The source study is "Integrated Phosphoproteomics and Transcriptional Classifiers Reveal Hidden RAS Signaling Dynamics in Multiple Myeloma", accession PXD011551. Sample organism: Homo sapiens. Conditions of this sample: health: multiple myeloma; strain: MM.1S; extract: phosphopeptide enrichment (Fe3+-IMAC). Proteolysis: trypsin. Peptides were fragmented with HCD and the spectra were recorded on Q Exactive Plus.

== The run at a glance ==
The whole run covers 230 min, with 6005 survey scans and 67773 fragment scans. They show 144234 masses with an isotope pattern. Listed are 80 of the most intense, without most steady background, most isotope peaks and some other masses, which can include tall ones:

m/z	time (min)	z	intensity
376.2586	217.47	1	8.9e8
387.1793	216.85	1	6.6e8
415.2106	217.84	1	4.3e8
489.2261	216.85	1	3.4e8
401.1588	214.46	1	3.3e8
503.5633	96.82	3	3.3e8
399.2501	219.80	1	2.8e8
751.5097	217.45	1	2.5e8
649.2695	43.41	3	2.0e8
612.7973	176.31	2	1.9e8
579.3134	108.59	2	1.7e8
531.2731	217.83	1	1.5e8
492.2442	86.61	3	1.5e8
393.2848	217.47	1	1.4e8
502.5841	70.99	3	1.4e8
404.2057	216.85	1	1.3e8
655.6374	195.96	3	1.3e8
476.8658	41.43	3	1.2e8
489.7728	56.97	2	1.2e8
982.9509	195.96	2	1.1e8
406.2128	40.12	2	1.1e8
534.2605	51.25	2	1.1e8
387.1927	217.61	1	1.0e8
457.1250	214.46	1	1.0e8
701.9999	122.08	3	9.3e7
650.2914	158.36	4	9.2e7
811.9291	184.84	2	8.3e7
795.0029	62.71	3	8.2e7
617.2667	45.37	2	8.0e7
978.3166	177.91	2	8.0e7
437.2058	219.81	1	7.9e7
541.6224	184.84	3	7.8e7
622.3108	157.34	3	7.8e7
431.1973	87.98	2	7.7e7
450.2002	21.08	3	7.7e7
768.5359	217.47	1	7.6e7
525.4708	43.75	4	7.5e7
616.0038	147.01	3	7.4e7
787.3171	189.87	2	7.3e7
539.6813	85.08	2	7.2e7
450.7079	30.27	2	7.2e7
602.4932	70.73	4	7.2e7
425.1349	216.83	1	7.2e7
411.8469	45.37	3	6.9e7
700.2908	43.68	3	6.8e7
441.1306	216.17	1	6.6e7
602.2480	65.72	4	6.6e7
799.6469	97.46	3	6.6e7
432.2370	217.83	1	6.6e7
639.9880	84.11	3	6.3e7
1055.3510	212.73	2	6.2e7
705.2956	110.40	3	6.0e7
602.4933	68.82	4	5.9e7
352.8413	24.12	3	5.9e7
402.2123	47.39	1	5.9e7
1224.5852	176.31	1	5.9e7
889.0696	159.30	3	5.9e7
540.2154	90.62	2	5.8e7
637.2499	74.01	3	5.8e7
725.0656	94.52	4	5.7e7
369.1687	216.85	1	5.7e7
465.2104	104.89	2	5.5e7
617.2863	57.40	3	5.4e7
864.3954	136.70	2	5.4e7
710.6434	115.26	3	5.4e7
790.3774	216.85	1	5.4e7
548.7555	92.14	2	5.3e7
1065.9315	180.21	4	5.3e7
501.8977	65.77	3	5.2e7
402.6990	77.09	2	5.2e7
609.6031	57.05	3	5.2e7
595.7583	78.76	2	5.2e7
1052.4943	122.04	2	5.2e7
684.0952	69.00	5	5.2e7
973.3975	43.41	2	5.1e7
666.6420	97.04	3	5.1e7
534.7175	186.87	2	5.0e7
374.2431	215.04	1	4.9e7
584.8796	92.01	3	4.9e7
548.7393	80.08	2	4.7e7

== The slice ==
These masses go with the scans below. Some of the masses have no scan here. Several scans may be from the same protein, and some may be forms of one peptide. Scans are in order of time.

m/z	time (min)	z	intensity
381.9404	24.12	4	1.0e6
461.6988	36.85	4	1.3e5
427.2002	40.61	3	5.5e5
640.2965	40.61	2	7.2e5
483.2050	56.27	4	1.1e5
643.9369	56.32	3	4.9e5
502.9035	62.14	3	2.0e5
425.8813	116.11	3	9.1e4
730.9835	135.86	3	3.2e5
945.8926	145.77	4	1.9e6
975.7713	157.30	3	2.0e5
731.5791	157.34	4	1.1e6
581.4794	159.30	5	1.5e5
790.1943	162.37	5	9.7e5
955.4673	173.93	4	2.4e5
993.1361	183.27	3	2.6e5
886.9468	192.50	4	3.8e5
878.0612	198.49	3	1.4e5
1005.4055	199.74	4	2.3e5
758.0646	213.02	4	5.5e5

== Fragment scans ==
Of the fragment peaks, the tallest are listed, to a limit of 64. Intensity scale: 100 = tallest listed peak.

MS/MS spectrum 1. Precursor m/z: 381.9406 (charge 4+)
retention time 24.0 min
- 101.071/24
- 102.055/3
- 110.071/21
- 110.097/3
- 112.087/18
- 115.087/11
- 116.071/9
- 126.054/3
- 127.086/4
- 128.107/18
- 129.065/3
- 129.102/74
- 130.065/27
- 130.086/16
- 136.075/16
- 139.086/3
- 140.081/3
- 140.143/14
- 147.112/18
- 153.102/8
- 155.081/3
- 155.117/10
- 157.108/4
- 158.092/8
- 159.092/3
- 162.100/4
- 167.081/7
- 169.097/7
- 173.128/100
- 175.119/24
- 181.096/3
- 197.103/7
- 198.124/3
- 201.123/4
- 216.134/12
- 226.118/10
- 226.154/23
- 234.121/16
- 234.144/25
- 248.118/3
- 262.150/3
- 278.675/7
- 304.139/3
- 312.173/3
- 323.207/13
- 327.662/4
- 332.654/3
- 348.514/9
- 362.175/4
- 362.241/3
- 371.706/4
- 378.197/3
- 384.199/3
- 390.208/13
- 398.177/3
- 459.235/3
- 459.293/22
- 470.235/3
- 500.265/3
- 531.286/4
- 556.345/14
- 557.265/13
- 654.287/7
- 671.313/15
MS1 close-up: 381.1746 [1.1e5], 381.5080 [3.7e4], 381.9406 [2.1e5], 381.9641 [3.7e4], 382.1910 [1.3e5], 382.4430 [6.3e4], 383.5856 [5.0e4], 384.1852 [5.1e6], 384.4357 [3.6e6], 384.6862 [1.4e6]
Peak annotations:
147.112 y1
234.144 y2
362.241 y3
459.293 y4
556.345 y5
278.675 y5 2+
201.123 b2
129.102 y1-H2O
130.086 y1-NH3
216.134 y2-H2O
173.128 a2
323.207 int. PPK
102.055 Imm-E
112.087 Imm-R-NH3
Rank 1: TVNSTRET(ph)PPKSK, probability 55% / TVNS(ph)TRETPPKSK, probability 25% / TVNST(ph)RETPPKSK, probability 10%
From: Heterochromatin protein 1-binding protein 3 (HP1BP3, Q5SSJ5)

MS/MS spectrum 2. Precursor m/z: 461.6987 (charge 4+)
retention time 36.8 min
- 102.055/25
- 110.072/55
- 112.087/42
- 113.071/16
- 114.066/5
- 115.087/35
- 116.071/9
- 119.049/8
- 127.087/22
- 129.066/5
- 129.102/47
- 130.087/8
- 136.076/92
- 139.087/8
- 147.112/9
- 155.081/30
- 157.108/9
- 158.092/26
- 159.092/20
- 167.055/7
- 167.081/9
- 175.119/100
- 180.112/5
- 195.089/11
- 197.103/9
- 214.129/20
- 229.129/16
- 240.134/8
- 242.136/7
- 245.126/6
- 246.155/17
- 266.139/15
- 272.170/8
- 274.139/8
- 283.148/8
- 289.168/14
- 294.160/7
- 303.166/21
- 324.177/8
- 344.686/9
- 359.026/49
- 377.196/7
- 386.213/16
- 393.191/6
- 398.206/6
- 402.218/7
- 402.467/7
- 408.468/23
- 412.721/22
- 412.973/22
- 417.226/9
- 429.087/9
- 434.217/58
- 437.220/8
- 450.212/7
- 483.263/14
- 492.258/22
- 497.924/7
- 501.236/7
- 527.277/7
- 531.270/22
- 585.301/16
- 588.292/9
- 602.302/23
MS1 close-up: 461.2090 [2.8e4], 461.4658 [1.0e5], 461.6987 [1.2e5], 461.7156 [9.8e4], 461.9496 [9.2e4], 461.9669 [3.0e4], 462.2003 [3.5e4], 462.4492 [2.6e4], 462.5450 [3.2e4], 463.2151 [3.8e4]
Peak annotations:
175.119 y1
246.155 y2
377.196 y3
434.217 y4
531.270 y5
266.139 y5 2+
588.292 y6
214.129 b2
157.108 y1-H2O
158.092 y1-NH3
229.129 y2-NH3
197.103 b2-NH3
283.148 b3-H3PO4
303.166 b6-H3PO4 2+
127.087 int. GP-CO
155.081 int. GP
195.089 int. GH
102.055 Imm-E
110.072 Imm-H
112.087 Imm-R-NH3
136.076 Imm-Y
Rank 1: RGS(ph)KGHM(ox)NYEGPGMAR, probability 98%
From: Serine/threonine-protein kinase WNK1 (WNK1, Q9H4A3)

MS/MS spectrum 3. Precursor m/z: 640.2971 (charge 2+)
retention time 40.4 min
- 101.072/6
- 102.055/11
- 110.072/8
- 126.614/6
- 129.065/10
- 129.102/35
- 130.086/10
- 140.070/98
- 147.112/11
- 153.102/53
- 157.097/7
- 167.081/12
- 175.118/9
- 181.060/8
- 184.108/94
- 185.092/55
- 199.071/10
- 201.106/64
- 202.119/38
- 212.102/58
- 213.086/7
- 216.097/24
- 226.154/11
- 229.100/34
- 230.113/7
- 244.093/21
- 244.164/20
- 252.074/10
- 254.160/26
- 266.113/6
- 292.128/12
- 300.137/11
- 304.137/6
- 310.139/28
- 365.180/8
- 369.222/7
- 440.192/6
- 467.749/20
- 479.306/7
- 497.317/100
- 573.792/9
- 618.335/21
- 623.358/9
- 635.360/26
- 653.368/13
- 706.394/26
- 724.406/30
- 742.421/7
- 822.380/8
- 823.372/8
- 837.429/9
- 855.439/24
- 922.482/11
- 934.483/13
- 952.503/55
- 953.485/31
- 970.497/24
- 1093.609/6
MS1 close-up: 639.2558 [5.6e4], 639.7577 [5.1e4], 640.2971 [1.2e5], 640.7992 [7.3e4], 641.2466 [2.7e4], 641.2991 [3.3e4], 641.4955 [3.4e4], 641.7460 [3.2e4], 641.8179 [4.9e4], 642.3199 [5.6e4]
Peak annotations:
147.112 y1
244.164 y2
497.317 y4
822.380 y7
230.113 b2
129.102 y1-H2O
130.086 y1-NH3
226.154 y2-H2O
479.306 y4-H2O
653.368 y6-H3PO4
724.406 y7-H3PO4
855.439 y8-H3PO4
952.503 y9-H3PO4
212.102 b2-H2O
213.086 b2-NH3
310.139 b3-NH3
440.192 b4-H2O
101.072 a1
202.119 a2
300.137 int. PMA
Rank 1: QTPMASS(ph)PRPK, probability 95%
From: Heterochromatin protein 1-binding protein 3 (HP1BP3, Q5SSJ5)

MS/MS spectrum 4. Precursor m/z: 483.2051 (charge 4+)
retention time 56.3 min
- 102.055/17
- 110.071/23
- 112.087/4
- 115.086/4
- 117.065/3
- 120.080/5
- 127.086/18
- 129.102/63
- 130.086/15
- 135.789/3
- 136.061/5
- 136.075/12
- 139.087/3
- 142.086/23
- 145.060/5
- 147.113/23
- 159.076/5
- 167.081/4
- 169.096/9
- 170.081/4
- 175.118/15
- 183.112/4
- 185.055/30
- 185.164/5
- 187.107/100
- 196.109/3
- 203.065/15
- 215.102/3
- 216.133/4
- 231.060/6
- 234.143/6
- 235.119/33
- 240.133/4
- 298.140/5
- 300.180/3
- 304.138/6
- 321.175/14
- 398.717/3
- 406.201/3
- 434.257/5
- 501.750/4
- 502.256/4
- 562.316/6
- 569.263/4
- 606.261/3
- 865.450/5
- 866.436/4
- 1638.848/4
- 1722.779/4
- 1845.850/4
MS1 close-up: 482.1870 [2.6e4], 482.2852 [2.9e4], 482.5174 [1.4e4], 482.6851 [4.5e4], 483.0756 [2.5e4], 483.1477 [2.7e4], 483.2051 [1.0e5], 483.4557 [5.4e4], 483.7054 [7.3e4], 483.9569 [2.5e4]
Peak annotations:
147.113 y1
234.143 y2
321.175 y3
434.257 y4
562.316 y5
398.717 y7 2+
215.102 b2
129.102 y1-H2O
130.086 y1-NH3
216.133 y2-H2O
865.450 y8-H3PO4
187.107 a2
110.071 Imm-H
Rank 1: DVDDGSGSPHS(ph)PHQLSSK, probability 90% / DVDDGSGS(ph)PHSPHQLSSK, probability 5%
From: Serine/threonine-protein kinase WNK1 (WNK1, Q9H4A3)

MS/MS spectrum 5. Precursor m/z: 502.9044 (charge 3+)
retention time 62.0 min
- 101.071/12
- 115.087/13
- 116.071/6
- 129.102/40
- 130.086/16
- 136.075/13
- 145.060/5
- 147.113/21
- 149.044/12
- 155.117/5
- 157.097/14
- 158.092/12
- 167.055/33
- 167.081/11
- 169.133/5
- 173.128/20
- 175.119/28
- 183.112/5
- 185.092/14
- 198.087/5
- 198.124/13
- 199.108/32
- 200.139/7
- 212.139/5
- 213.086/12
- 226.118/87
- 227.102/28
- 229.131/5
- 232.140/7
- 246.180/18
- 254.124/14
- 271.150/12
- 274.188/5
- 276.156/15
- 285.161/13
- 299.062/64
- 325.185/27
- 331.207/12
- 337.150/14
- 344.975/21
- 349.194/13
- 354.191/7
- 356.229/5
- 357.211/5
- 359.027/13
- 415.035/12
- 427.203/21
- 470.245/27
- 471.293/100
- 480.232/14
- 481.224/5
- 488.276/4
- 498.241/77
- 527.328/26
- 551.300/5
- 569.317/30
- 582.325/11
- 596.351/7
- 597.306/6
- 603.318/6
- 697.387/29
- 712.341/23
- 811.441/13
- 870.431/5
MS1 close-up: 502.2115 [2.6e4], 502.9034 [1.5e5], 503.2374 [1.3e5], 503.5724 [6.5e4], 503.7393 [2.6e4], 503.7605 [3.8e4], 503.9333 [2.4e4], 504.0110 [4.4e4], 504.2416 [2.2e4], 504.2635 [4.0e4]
Peak annotations:
147.113 y1
246.180 y2
471.293 y4
697.387 y6
349.194 y6 2+
271.150 b2
129.102 y1-H2O
130.086 y1-NH3
356.229 y3-H2O
357.211 y3-NH3
582.325 y5-H2O
254.124 b2-NH3
427.203 b4-H3PO4
498.241 b5-H3PO4
597.306 b6-H3PO4
712.341 b7-H3PO4
470.245 parent-H3PO4 3+
325.185 int. PQV
101.071 Imm-Q
Rank 1: NRSS(ph)AVDPEPQVK, probability 55% / NRS(ph)SAVDPEPQVK, probability 45%
From: Heterochromatin protein 1-binding protein 3 (HP1BP3, Q5SSJ5)

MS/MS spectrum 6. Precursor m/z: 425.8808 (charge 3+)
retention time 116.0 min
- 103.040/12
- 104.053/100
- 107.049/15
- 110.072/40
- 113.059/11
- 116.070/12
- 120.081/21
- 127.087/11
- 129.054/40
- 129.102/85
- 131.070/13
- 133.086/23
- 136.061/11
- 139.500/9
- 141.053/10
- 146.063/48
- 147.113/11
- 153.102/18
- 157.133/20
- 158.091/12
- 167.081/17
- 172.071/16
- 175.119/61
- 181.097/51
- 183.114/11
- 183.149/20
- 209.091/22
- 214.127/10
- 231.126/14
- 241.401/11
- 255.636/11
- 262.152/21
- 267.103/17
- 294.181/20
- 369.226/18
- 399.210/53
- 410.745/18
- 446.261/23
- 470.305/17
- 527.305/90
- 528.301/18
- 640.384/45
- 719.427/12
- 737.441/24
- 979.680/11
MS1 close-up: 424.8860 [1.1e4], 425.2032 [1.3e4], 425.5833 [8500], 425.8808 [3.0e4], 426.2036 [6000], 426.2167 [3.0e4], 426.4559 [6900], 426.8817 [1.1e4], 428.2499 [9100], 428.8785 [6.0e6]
Peak annotations:
175.119 y1
262.152 y2
399.210 y3
527.305 y4
640.384 y5
737.441 y6
369.226 y6 2+
158.091 y1-NH3
719.427 y6-H2O
410.745 y7-H3PO4 2+
446.261 y8-H3PO4 2+
146.063 a1
104.053 Imm-M
110.072 Imm-H
Rank 1: (ac)-MIAT(ph)PLKHSR, probability 99%
From: Mis18-binding protein 1 (MIS18BP1, Q6P0N0)

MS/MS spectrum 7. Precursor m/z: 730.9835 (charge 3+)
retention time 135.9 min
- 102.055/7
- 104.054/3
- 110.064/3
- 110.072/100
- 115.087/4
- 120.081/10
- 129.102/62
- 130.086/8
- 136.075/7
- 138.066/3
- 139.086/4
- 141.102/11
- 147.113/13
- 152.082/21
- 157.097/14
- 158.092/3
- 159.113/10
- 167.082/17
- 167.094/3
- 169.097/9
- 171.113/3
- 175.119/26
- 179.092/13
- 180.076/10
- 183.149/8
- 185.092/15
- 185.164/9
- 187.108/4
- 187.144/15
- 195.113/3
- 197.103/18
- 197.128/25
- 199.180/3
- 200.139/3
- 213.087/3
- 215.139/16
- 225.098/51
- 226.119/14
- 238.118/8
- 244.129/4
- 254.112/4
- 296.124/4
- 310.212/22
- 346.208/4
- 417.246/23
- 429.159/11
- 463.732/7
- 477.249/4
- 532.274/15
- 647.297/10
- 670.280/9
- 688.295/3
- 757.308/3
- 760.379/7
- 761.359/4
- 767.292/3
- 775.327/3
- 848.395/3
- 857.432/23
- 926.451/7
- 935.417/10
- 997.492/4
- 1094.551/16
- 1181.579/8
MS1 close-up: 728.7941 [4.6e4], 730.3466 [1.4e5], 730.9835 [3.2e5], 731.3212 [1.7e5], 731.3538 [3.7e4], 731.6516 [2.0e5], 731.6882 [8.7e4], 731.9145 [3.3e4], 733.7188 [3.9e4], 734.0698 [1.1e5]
Peak annotations:
175.119 y1
417.246 y3
532.274 y4
647.297 y5
760.379 y6
857.432 y7
935.417 y16 2+
225.098 b2
158.092 y1-NH3
926.451 y8-H3PO4
463.732 y8-H3PO4 2+
997.492 y9-H3PO4
1094.551 y10-H3PO4
1181.579 y11-H3PO4
197.103 a2
141.102 int. PA-CO
157.097 int. SP-CO
167.082 int. SP-H2O
169.097 int. PA
185.092 int. SP
244.129 int. DK
429.159 int. PSED
688.295 int. PSEDKM
102.055 Imm-E
104.054 Imm-M
110.072 Imm-H
Rank 1: HSPSEDKMSPAS(ph)PIDDIER, probability 99%
From: ELL-associated factor 2 (EAF2, Q96CJ1)

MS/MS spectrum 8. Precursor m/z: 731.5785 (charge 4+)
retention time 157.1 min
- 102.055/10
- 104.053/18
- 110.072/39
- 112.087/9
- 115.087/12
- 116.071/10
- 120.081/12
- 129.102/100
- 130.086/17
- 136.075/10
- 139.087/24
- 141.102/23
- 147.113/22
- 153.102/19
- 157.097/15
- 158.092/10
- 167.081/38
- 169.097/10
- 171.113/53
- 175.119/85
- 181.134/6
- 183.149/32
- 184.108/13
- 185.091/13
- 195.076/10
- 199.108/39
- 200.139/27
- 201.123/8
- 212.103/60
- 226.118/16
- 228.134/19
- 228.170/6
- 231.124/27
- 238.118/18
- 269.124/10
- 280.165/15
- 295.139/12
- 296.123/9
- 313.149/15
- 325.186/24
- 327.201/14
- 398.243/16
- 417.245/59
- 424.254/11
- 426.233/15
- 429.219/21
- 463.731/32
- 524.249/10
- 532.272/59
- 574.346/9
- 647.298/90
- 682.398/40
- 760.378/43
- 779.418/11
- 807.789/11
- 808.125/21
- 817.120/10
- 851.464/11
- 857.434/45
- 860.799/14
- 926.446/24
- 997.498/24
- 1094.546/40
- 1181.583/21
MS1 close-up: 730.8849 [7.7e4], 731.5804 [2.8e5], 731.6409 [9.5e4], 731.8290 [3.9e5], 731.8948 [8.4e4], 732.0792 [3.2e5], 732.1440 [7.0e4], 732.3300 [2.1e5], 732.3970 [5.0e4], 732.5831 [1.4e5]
Against scan 7, the neutral mass is about 732.36 Da heavier. Recurring here: scan 7's y1, y3, y4, y5, y6 and y7.
Peak annotations:
175.119 y1
417.245 y3
532.272 y4
647.298 y5
760.378 y6
857.434 y7
429.219 y7 2+
199.108 b2
313.149 b3
426.233 b4
327.201 b6 2+
158.092 y1-NH3
926.446 y8-H3PO4
463.731 y8-H3PO4 2+
997.498 y9-H3PO4
1094.546 y10-H3PO4
1181.583 y11-H3PO4
295.139 b3-H2O
296.123 b3-NH3
171.113 a2
141.102 int. PA-CO
157.097 int. PS-CO
167.081 int. PS-H2O
169.097 int. PA
184.108 int. PN-CO
185.091 int. PS
200.139 int. NL-CO
212.103 int. PN
228.134 int. NL
228.170 int. VK
325.186 int. PNL
424.254 int. PNLV
102.055 Imm-E
104.053 Imm-M
110.072 Imm-H
112.087 Imm-R-NH3
Rank 1: TPNLVKHS(ph)PSEDKMSPAS(ph)PIDDIER, probability 80% / TPNLVKHSPS(ph)EDKMSPAS(ph)PIDDIER, probability 10% / TPNLVKHSPSEDKMS(ph)PAS(ph)PIDDIER, probability 5%
From: ELL-associated factor 2 (EAF2, Q96CJ1)

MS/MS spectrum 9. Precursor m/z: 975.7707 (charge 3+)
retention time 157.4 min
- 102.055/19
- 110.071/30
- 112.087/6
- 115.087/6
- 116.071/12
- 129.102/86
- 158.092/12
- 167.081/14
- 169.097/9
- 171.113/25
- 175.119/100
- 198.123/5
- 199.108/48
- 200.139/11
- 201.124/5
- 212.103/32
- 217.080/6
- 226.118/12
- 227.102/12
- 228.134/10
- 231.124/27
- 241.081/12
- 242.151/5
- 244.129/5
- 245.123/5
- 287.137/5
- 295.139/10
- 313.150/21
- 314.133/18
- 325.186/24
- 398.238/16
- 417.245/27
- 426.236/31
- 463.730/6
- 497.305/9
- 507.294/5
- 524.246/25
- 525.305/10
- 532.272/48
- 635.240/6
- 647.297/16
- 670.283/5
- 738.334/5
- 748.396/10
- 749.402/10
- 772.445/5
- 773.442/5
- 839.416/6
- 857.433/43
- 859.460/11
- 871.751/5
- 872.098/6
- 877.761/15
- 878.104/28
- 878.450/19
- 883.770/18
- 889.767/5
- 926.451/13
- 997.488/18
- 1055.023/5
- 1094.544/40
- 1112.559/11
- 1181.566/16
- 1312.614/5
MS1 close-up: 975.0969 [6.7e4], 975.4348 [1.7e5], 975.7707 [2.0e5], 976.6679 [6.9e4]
Peak annotations:
175.119 y1
417.245 y3
532.272 y4
647.297 y5
857.433 y7
199.108 b2
313.150 b3
426.236 b4
525.305 b5
158.092 y1-NH3
287.137 y2-NH3
926.451 y8-H3PO4
463.730 y8-H3PO4 2+
997.488 y9-H3PO4
1094.544 y10-H3PO4
1312.614 y12-H3PO4
295.139 b3-H2O
507.294 b5-H2O
772.445 b7-H2O
171.113 a2
398.238 a4
497.305 a5
169.097 int. PA
200.139 int. NL-CO
212.103 int. PN
217.080 int. SE
228.134 int. NL
244.129 int. DK
314.133 int. PSE
325.186 int. PNL
102.055 Imm-E
110.071 Imm-H
112.087 Imm-R-NH3
773.442 b7-H2O 13C
Rank 1: TPNLVKHS(ph)PSEDKMSPAS(ph)PIDDIER as its M+2 isotope, probability 85% / TPNLVKHSPS(ph)EDKMSPAS(ph)PIDDIER as its M+2 isotope, probability 15%
From: ELL-associated factor 2 (EAF2, Q96CJ1)

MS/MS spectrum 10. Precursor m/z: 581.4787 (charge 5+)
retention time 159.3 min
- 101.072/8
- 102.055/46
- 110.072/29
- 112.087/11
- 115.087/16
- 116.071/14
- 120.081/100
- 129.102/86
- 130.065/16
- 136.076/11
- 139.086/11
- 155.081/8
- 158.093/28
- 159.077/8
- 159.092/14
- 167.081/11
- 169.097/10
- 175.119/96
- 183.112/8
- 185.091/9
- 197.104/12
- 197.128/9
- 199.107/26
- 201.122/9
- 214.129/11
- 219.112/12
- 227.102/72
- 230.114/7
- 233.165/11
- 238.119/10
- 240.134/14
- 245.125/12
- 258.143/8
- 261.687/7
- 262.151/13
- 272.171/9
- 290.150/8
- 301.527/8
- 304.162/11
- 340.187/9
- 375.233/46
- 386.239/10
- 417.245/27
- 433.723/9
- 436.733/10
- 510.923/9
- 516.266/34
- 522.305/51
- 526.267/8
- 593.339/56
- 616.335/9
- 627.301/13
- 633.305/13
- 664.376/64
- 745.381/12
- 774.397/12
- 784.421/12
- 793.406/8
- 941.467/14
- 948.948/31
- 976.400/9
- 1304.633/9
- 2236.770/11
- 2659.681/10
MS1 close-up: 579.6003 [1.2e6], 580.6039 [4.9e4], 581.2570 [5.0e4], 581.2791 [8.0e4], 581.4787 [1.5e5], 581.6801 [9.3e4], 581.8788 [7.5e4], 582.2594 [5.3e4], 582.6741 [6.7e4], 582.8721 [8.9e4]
Peak annotations:
175.119 y1
262.151 y2
375.233 y3
522.305 y4
593.339 y5
664.376 y6
941.467 y18 2+
258.143 b2
386.239 b3
158.093 y1-NH3
245.125 y2-NH3
436.733 y8-H2O 2+
240.134 b2-H2O
155.081 int. GP
167.081 int. PS-H2O
183.112 int. LS-H2O
185.091 int. PS
199.107 int. PE-CO
201.122 int. LS
219.112 int. AF
227.102 int. PE
290.150 int. AAF
340.187 int. PEL
102.055 Imm-E
110.072 Imm-H
112.087 Imm-R-NH3
120.081 Imm-F
Rank 1: KEKPELS(ph)EPSHLNGPSSDPEAAFLSR as its M+1 isotope, probability 40% / KEKPELSEPSHLNGPS(ph)SDPEAAFLSR as its M+1 isotope, probability 20% / KEKPELSEPSHLNGPSS(ph)DPEAAFLSR as its M+1 isotope, probability 20%
From: Serine/threonine-protein kinase WNK1 (WNK1, Q9H4A3)

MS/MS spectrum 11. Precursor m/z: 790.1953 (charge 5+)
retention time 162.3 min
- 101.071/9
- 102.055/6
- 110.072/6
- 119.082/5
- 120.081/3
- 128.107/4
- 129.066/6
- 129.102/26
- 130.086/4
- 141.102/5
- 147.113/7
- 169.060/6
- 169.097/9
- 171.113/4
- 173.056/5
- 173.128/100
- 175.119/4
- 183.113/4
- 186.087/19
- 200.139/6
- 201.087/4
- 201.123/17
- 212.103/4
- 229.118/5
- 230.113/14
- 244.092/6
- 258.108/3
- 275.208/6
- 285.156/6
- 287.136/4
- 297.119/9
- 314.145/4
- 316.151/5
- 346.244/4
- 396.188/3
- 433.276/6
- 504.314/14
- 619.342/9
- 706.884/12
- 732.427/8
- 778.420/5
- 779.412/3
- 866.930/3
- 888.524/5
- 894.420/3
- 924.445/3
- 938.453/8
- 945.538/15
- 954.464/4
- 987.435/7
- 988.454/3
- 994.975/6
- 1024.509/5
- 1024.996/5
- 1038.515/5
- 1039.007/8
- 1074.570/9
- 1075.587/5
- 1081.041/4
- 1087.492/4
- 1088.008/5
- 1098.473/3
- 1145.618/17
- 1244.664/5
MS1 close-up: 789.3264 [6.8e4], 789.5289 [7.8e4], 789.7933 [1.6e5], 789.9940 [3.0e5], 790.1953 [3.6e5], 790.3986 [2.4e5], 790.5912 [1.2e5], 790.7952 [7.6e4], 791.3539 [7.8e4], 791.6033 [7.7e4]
Peak annotations:
147.113 y1
275.208 y2
346.244 y3
433.276 y4
504.314 y5
619.342 y6
732.427 y7
888.524 y9
945.538 y10
1074.570 y11
1145.618 y12
779.412 y16 2+
201.123 b2
316.151 b3
1087.492 b22 2+
129.102 y1-H2O
130.086 y1-NH3
706.884 y15-NH3 2+
183.113 b2-H2O
954.464 b20-H3PO4 2+
1038.515 b22-H3PO4 2+
173.128 a2
129.066 int. GA
141.102 int. AP-CO
169.097 int. AP
171.113 int. AV
173.056 int. DG
186.087 int. QG
200.139 int. AK
201.087 int. AE
212.103 int. TQ-H2O
229.118 int. LD
230.113 int. TQ
244.092 int. DGA
258.108 int. AEG
285.156 int. GQV
287.136 int. TQG
314.145 int. QGQ
101.071 Imm-Q
102.055 Imm-E
Rank 1: SLDGAAAVDSADRS(ph)PRPTSAPAITQGQVAEGGVLDASAKK as its M+2 isotope, probability 50% / SLDGAAAVDSADRSPRPTS(ph)APAITQGQVAEGGVLDASAKK as its M+2 isotope, probability 15% / SLDGAAAVDS(ph)ADRSPRPTSAPAITQGQVAEGGVLDASAKK as its M+2 isotope, probability 15% / SLDGAAAVDSADRSPRPT(ph)SAPAITQGQVAEGGVLDASAKK as its M+2 isotope, probability 10%
From: Protein 4.1 (EPB41, P11171)

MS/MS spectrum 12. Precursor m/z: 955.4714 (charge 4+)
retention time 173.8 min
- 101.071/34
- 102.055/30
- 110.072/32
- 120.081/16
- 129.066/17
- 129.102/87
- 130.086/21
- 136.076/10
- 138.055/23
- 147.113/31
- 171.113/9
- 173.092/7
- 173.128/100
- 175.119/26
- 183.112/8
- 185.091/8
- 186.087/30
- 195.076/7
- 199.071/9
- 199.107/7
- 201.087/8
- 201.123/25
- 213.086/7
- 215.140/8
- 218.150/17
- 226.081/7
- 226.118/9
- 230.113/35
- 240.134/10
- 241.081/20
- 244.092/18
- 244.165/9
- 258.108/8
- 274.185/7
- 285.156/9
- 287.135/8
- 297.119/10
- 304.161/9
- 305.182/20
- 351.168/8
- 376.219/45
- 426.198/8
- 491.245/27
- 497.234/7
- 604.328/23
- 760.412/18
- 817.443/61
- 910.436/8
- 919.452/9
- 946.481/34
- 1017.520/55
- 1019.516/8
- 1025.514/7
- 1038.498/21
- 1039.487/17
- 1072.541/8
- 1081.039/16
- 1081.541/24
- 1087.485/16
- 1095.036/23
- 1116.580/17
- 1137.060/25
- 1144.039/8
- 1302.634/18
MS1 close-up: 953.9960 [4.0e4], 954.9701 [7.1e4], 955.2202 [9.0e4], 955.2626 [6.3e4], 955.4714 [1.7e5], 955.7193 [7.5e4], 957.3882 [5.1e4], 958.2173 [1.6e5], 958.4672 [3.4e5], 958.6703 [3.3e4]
Peak annotations:
147.113 y1
218.150 y2
305.182 y3
376.219 y4
491.245 y5
604.328 y6
760.412 y8
817.443 y9
946.481 y10
1017.520 y11
1116.580 y12
201.123 b2
1087.485 b22 2+
1144.039 b23 2+
129.102 y1-H2O
130.086 y1-NH3
183.112 b2-H2O
426.198 b5-H2O
497.234 b6-H2O
1038.498 b22-H3PO4 2+
1095.036 b23-H3PO4 2+
173.128 a2
129.066 int. GA
171.113 int. AV
173.092 int. AE-CO
186.087 int. QG
199.107 int. PT
201.087 int. AE
215.140 int. IT
230.113 int. TQ
240.134 int. APA
244.092 int. DGA
258.108 int. AEG
285.156 int. GQV
287.135 int. TQG
101.071 Imm-Q
102.055 Imm-E
Rank 1: SLDGAAAVDSADRS(ph)PRPTSAPAITQGQVAEGGVLDASAK as its M+2 isotope, probability 35% / SLDGAAAVDSADRSPRPTS(ph)APAITQGQVAEGGVLDASAK as its M+2 isotope, probability 20% / S(ph)LDGAAAVDSADRSPRPTSAPAITQGQVAEGGVLDASAK as its M+2 isotope, probability 15% / SLDGAAAVDS(ph)ADRSPRPTSAPAITQGQVAEGGVLDASAK as its M+2 isotope, probability 10%
From: Protein 4.1 (EPB41, P11171), if the peptide is right

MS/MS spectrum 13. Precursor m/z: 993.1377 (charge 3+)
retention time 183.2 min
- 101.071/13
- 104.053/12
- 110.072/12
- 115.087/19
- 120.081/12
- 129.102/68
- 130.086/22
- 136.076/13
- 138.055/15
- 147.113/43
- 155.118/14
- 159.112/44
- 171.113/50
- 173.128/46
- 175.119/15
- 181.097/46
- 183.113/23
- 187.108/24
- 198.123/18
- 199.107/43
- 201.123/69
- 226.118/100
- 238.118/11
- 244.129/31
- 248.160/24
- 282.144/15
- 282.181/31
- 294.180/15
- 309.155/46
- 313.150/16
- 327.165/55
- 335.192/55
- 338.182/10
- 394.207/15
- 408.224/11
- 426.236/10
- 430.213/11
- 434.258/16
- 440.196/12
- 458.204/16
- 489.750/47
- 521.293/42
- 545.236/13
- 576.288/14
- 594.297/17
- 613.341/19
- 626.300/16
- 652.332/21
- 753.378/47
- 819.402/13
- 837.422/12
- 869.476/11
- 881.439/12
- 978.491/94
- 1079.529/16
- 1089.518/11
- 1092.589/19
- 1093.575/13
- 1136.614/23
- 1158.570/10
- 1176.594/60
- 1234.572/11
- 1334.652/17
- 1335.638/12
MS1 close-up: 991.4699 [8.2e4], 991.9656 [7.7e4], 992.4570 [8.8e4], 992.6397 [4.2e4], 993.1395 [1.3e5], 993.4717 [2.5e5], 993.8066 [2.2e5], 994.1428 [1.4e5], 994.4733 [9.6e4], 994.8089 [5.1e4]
Peak annotations:
147.113 y1
248.160 y2
335.192 y3
434.258 y4
521.293 y5
652.332 y6
753.378 y7
881.439 y8
978.491 y9
489.750 y9 2+
1079.529 y10
1176.594 y11
1334.652 y13
201.123 b2
129.102 y1-H2O
130.086 y1-NH3
183.113 b2-H2O
282.181 b3-H2O
426.236 b5-H3PO4
869.476 b9-H3PO4
1234.572 b12-H3PO4
173.128 a2
159.112 int. SV-CO
171.113 int. LG
181.097 int. PT-H2O
187.108 int. SV
198.123 int. PQ-CO
199.107 int. PT
226.118 int. PQ
244.129 int. SVG
309.155 int. TPQ-H2O
327.165 int. TPQ
458.204 int. PQTM
545.236 int. PQTMS
101.071 Imm-Q
104.053 Imm-M
Rank 1: LSVGS(ph)VTSRPST(ph)PTLGTPTPQTMSVSTK, probability 20% / LSVGSVTS(ph)RPST(ph)PTLGTPTPQTMSVSTK, probability 15% / LSVGS(ph)VTSRPS(ph)TPTLGTPTPQTMSVSTK, probability 10% / LSVGSVT(ph)SRPST(ph)PTLGTPTPQTMSVSTK, probability 10%
From: Transcription initiation factor TFIID subunit 9 (TAF9, Q16594), if the peptide is right

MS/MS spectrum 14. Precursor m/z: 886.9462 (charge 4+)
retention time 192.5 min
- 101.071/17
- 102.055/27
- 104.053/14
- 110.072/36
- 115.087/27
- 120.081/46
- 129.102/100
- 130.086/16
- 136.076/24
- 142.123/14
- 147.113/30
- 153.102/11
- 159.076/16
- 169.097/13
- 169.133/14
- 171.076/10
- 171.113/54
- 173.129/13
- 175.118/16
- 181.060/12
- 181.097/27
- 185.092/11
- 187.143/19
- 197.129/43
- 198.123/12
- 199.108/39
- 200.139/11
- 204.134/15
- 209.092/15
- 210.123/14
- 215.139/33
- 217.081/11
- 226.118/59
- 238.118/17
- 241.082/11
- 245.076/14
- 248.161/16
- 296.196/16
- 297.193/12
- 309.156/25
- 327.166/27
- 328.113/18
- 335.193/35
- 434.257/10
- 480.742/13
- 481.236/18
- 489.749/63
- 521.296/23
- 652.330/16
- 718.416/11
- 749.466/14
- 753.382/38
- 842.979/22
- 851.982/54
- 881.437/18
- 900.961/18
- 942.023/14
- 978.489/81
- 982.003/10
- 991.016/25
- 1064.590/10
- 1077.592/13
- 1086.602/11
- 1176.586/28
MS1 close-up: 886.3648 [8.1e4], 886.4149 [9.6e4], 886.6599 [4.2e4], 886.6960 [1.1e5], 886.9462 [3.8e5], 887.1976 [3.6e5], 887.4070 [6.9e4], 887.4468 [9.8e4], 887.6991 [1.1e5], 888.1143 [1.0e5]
Peak annotations:
147.113 y1
248.161 y2
335.193 y3
434.257 y4
521.296 y5
652.330 y6
753.382 y7
881.437 y8
978.489 y9
489.749 y9 2+
1176.586 y11
215.139 b2
129.102 y1-H2O
130.086 y1-NH3
480.742 y9-H2O 2+
481.236 y9-NH3 2+
197.129 b2-H2O
296.196 b3-H2O
749.466 b7-H3PO4
718.416 b14-H3PO4 2+
900.961 b17-H3PO4 2+
187.143 a2
309.156 int. TPQ-H2O
327.166 int. TPQ
101.071 Imm-Q
104.053 Imm-M
Rank 1: ITVPRLS(ph)VGSVTSRPST(ph)PTLGTPTPQTMSVSTK as its M+1 isotope, probability 25% / ITVPRLS(ph)VGSVTSRPS(ph)TPTLGTPTPQTMSVSTK as its M+1 isotope, probability 10% / ITVPRLSVGS(ph)VTSRPST(ph)PTLGTPTPQTMSVSTK as its M+1 isotope, probability 10% / ITVPRLS(ph)VGS(ph)VTSRPSTPTLGTPTPQTMSVSTK as its M+1 isotope, probability 10%
From: Transcription initiation factor TFIID subunit 9 (TAF9, Q16594), if the peptide is right

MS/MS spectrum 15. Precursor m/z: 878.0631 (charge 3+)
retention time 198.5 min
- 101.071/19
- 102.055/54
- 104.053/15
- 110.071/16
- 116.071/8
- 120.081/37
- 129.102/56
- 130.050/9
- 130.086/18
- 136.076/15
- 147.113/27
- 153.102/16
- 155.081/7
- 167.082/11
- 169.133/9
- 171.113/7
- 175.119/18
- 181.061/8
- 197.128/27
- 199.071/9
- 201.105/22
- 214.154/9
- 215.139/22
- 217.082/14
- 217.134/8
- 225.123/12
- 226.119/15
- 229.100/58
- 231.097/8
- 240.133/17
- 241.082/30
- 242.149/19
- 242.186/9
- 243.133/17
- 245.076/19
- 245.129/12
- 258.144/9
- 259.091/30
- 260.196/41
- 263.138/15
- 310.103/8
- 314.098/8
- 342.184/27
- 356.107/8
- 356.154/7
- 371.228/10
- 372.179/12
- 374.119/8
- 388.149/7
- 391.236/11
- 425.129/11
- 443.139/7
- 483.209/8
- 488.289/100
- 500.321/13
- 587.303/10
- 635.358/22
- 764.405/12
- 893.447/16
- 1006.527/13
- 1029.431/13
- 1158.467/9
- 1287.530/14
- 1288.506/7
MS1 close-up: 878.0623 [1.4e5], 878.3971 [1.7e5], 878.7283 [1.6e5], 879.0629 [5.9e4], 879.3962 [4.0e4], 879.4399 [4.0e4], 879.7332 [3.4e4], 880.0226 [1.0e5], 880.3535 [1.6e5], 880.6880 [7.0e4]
Peak annotations:
147.113 y1
260.196 y2
391.236 y3
488.289 y4
635.358 y5
764.405 y6
893.447 y7
1006.527 y8
258.144 b2
371.228 b3
587.303 b5
129.102 y1-H2O
130.086 y1-NH3
242.186 y2-H2O
240.133 b2-H2O
1029.431 b9-H3PO4
1287.530 b11-H3PO4
342.184 int. PML
356.107 int. EDE-H2O
372.179 int. EEL
374.119 int. EDE
101.071 Imm-Q
102.055 Imm-E
104.053 Imm-M
120.081 Imm-F
Rank 1: KELSEES(ph)EDEELQLEEFPMLK, probability 90% / KELS(ph)EESEDEELQLEEFPMLK, probability 10%
From: DnaJ homolog subfamily C member 2 (DNAJC2, Q99543)

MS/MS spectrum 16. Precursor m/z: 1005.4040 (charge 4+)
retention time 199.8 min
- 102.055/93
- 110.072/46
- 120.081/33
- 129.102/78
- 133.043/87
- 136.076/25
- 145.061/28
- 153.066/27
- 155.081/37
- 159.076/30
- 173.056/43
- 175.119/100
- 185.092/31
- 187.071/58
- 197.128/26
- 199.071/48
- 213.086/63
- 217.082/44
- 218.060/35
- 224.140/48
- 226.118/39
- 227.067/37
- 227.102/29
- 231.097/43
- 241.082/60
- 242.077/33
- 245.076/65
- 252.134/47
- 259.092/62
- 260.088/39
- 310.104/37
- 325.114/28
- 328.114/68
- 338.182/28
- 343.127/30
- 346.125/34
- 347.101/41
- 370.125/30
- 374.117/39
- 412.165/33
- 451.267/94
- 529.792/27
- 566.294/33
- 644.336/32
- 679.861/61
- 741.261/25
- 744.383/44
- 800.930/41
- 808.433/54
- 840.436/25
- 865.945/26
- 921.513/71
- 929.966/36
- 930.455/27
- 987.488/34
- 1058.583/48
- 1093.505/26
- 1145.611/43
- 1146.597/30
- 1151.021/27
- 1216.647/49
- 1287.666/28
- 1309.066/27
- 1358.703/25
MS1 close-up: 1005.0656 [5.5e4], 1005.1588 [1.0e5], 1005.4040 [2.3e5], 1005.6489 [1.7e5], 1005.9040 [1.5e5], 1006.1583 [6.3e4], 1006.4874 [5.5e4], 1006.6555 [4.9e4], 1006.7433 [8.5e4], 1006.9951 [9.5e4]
Peak annotations:
175.119 y1
338.182 y2
451.267 y3
566.294 y4
808.433 y6
921.513 y7
1058.583 y8
529.792 y8 2+
1145.611 y9
1216.647 y10
1287.666 y11
644.336 y11 2+
1358.703 y12
679.861 y12 2+
744.383 y13 2+
800.930 y14 2+
929.966 y16 2+
987.488 y17 2+
173.056 b2
260.088 b3
1151.021 y20-H3PO4 2+
242.077 b3-H2O
343.127 b4-H2O
145.061 a2
159.076 int. AS
187.071 int. GE
199.071 int. DT-H2O
213.086 int. TE-H2O
217.082 int. DT
218.060 int. C(cam)G
227.067 int. ED-H2O
231.097 int. TE
241.082 int. EE-H2O
245.076 int. ED
259.092 int. EE
328.114 int. TED-H2O
346.125 int. TED
347.101 int. C(cam)GE
374.117 int. EED
102.055 Imm-E
110.072 Imm-H
133.043 Imm-C(cam)
136.076 Imm-Y
Rank 1: DGSTEDTAS(ph)SLC(cam)GEEDT(ph)EDEELEAAASHLNKDLYR as its M+1 isotope, probability 20% / DGSTEDTASS(ph)LC(cam)GEEDT(ph)EDEELEAAASHLNKDLYR as its M+1 isotope, probability 15% / DGSTEDT(ph)ASSLC(cam)GEEDT(ph)EDEELEAAASHLNKDLYR as its M+1 isotope, probability 10% / DGSTEDTAS(ph)S(ph)LC(cam)GEEDTEDEELEAAASHLNKDLYR as its M+1 isotope, probability 10%
From: Transcription factor IIIB 90 kDa subunit (BRF1, Q92994), if the peptide is right

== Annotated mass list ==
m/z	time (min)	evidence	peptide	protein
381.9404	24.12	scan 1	TVNSTRET(ph)PPKSK (site uncertain)	HP1BP3
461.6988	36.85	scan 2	RGS(ph)KGHM(ox)NYEGPGMAR	WNK1
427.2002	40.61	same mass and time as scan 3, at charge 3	QTPMASS(ph)PRPK	HP1BP3
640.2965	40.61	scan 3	QTPMASS(ph)PRPK	HP1BP3
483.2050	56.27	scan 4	DVDDGSGSPHS(ph)PHQLSSK (site uncertain)	WNK1
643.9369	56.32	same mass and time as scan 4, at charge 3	DVDDGSGSPHS(ph)PHQLSSK (site uncertain)	WNK1
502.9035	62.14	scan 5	NRSS(ph)AVDPEPQVK (site uncertain)	HP1BP3
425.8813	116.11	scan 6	(ac)-MIAT(ph)PLKHSR	MIS18BP1
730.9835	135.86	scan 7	HSPSEDKMSPAS(ph)PIDDIER	EAF2
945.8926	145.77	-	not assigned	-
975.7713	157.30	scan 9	TPNLVKHS(ph)PSEDKMSPAS(ph)PIDDIER as its M+2 isotope (site uncertain)	EAF2
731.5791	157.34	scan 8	TPNLVKHS(ph)PSEDKMSPAS(ph)PIDDIER (site uncertain)	EAF2
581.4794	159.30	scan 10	KEKPELS(ph)EPSHLNGPSSDPEAAFLSR as its M+1 isotope (site uncertain)	WNK1
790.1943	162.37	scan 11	SLDGAAAVDSADRS(ph)PRPTSAPAITQGQVAEGGVLDASAKK as its M+2 isotope (site uncertain)	EPB41
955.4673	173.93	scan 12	SLDGAAAVDSADRS(ph)PRPTSAPAITQGQVAEGGVLDASAK as its M+2 isotope (only a guess)	EPB41, if the peptide is right
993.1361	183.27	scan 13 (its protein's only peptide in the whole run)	LSVGS(ph)VTSRPST(ph)PTLGTPTPQTMSVSTK (only a guess)	TAF9, if the peptide is right (rests on one peptide)
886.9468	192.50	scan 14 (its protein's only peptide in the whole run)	ITVPRLS(ph)VGSVTSRPST(ph)PTLGTPTPQTMSVSTK as its M+1 isotope (only a guess)	TAF9, if the peptide is right (rests on one peptide)
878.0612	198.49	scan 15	KELSEES(ph)EDEELQLEEFPMLK (site uncertain)	DNAJC2
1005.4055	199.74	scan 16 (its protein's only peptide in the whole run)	DGSTEDTAS(ph)SLC(cam)GEEDT(ph)EDEELEAAASHLNKDLYR as its M+1 isotope (only a guess)	BRF1, if the peptide is right (rests on one peptide)
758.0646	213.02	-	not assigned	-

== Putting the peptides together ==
- Scans 1, 3 and 5: 3 peptides of Heterochromatin protein 1-binding protein 3 (HP1BP3, Q5SSJ5). These scans cover residues 44-56, 150-160 and 246-258 of its 553 residues.
- Scans 2, 4 and 10: 3 peptides of Serine/threonine-protein kinase WNK1 (WNK1, Q9H4A3). These scans cover residues 1996-2039 and 2268-2283 of its 2382 residues.
- Scans 7, 8 and 9: 2 peptides of ELL-associated factor 2 (EAF2, Q96CJ1). These scans cover residues 137-161 of its 260 residues.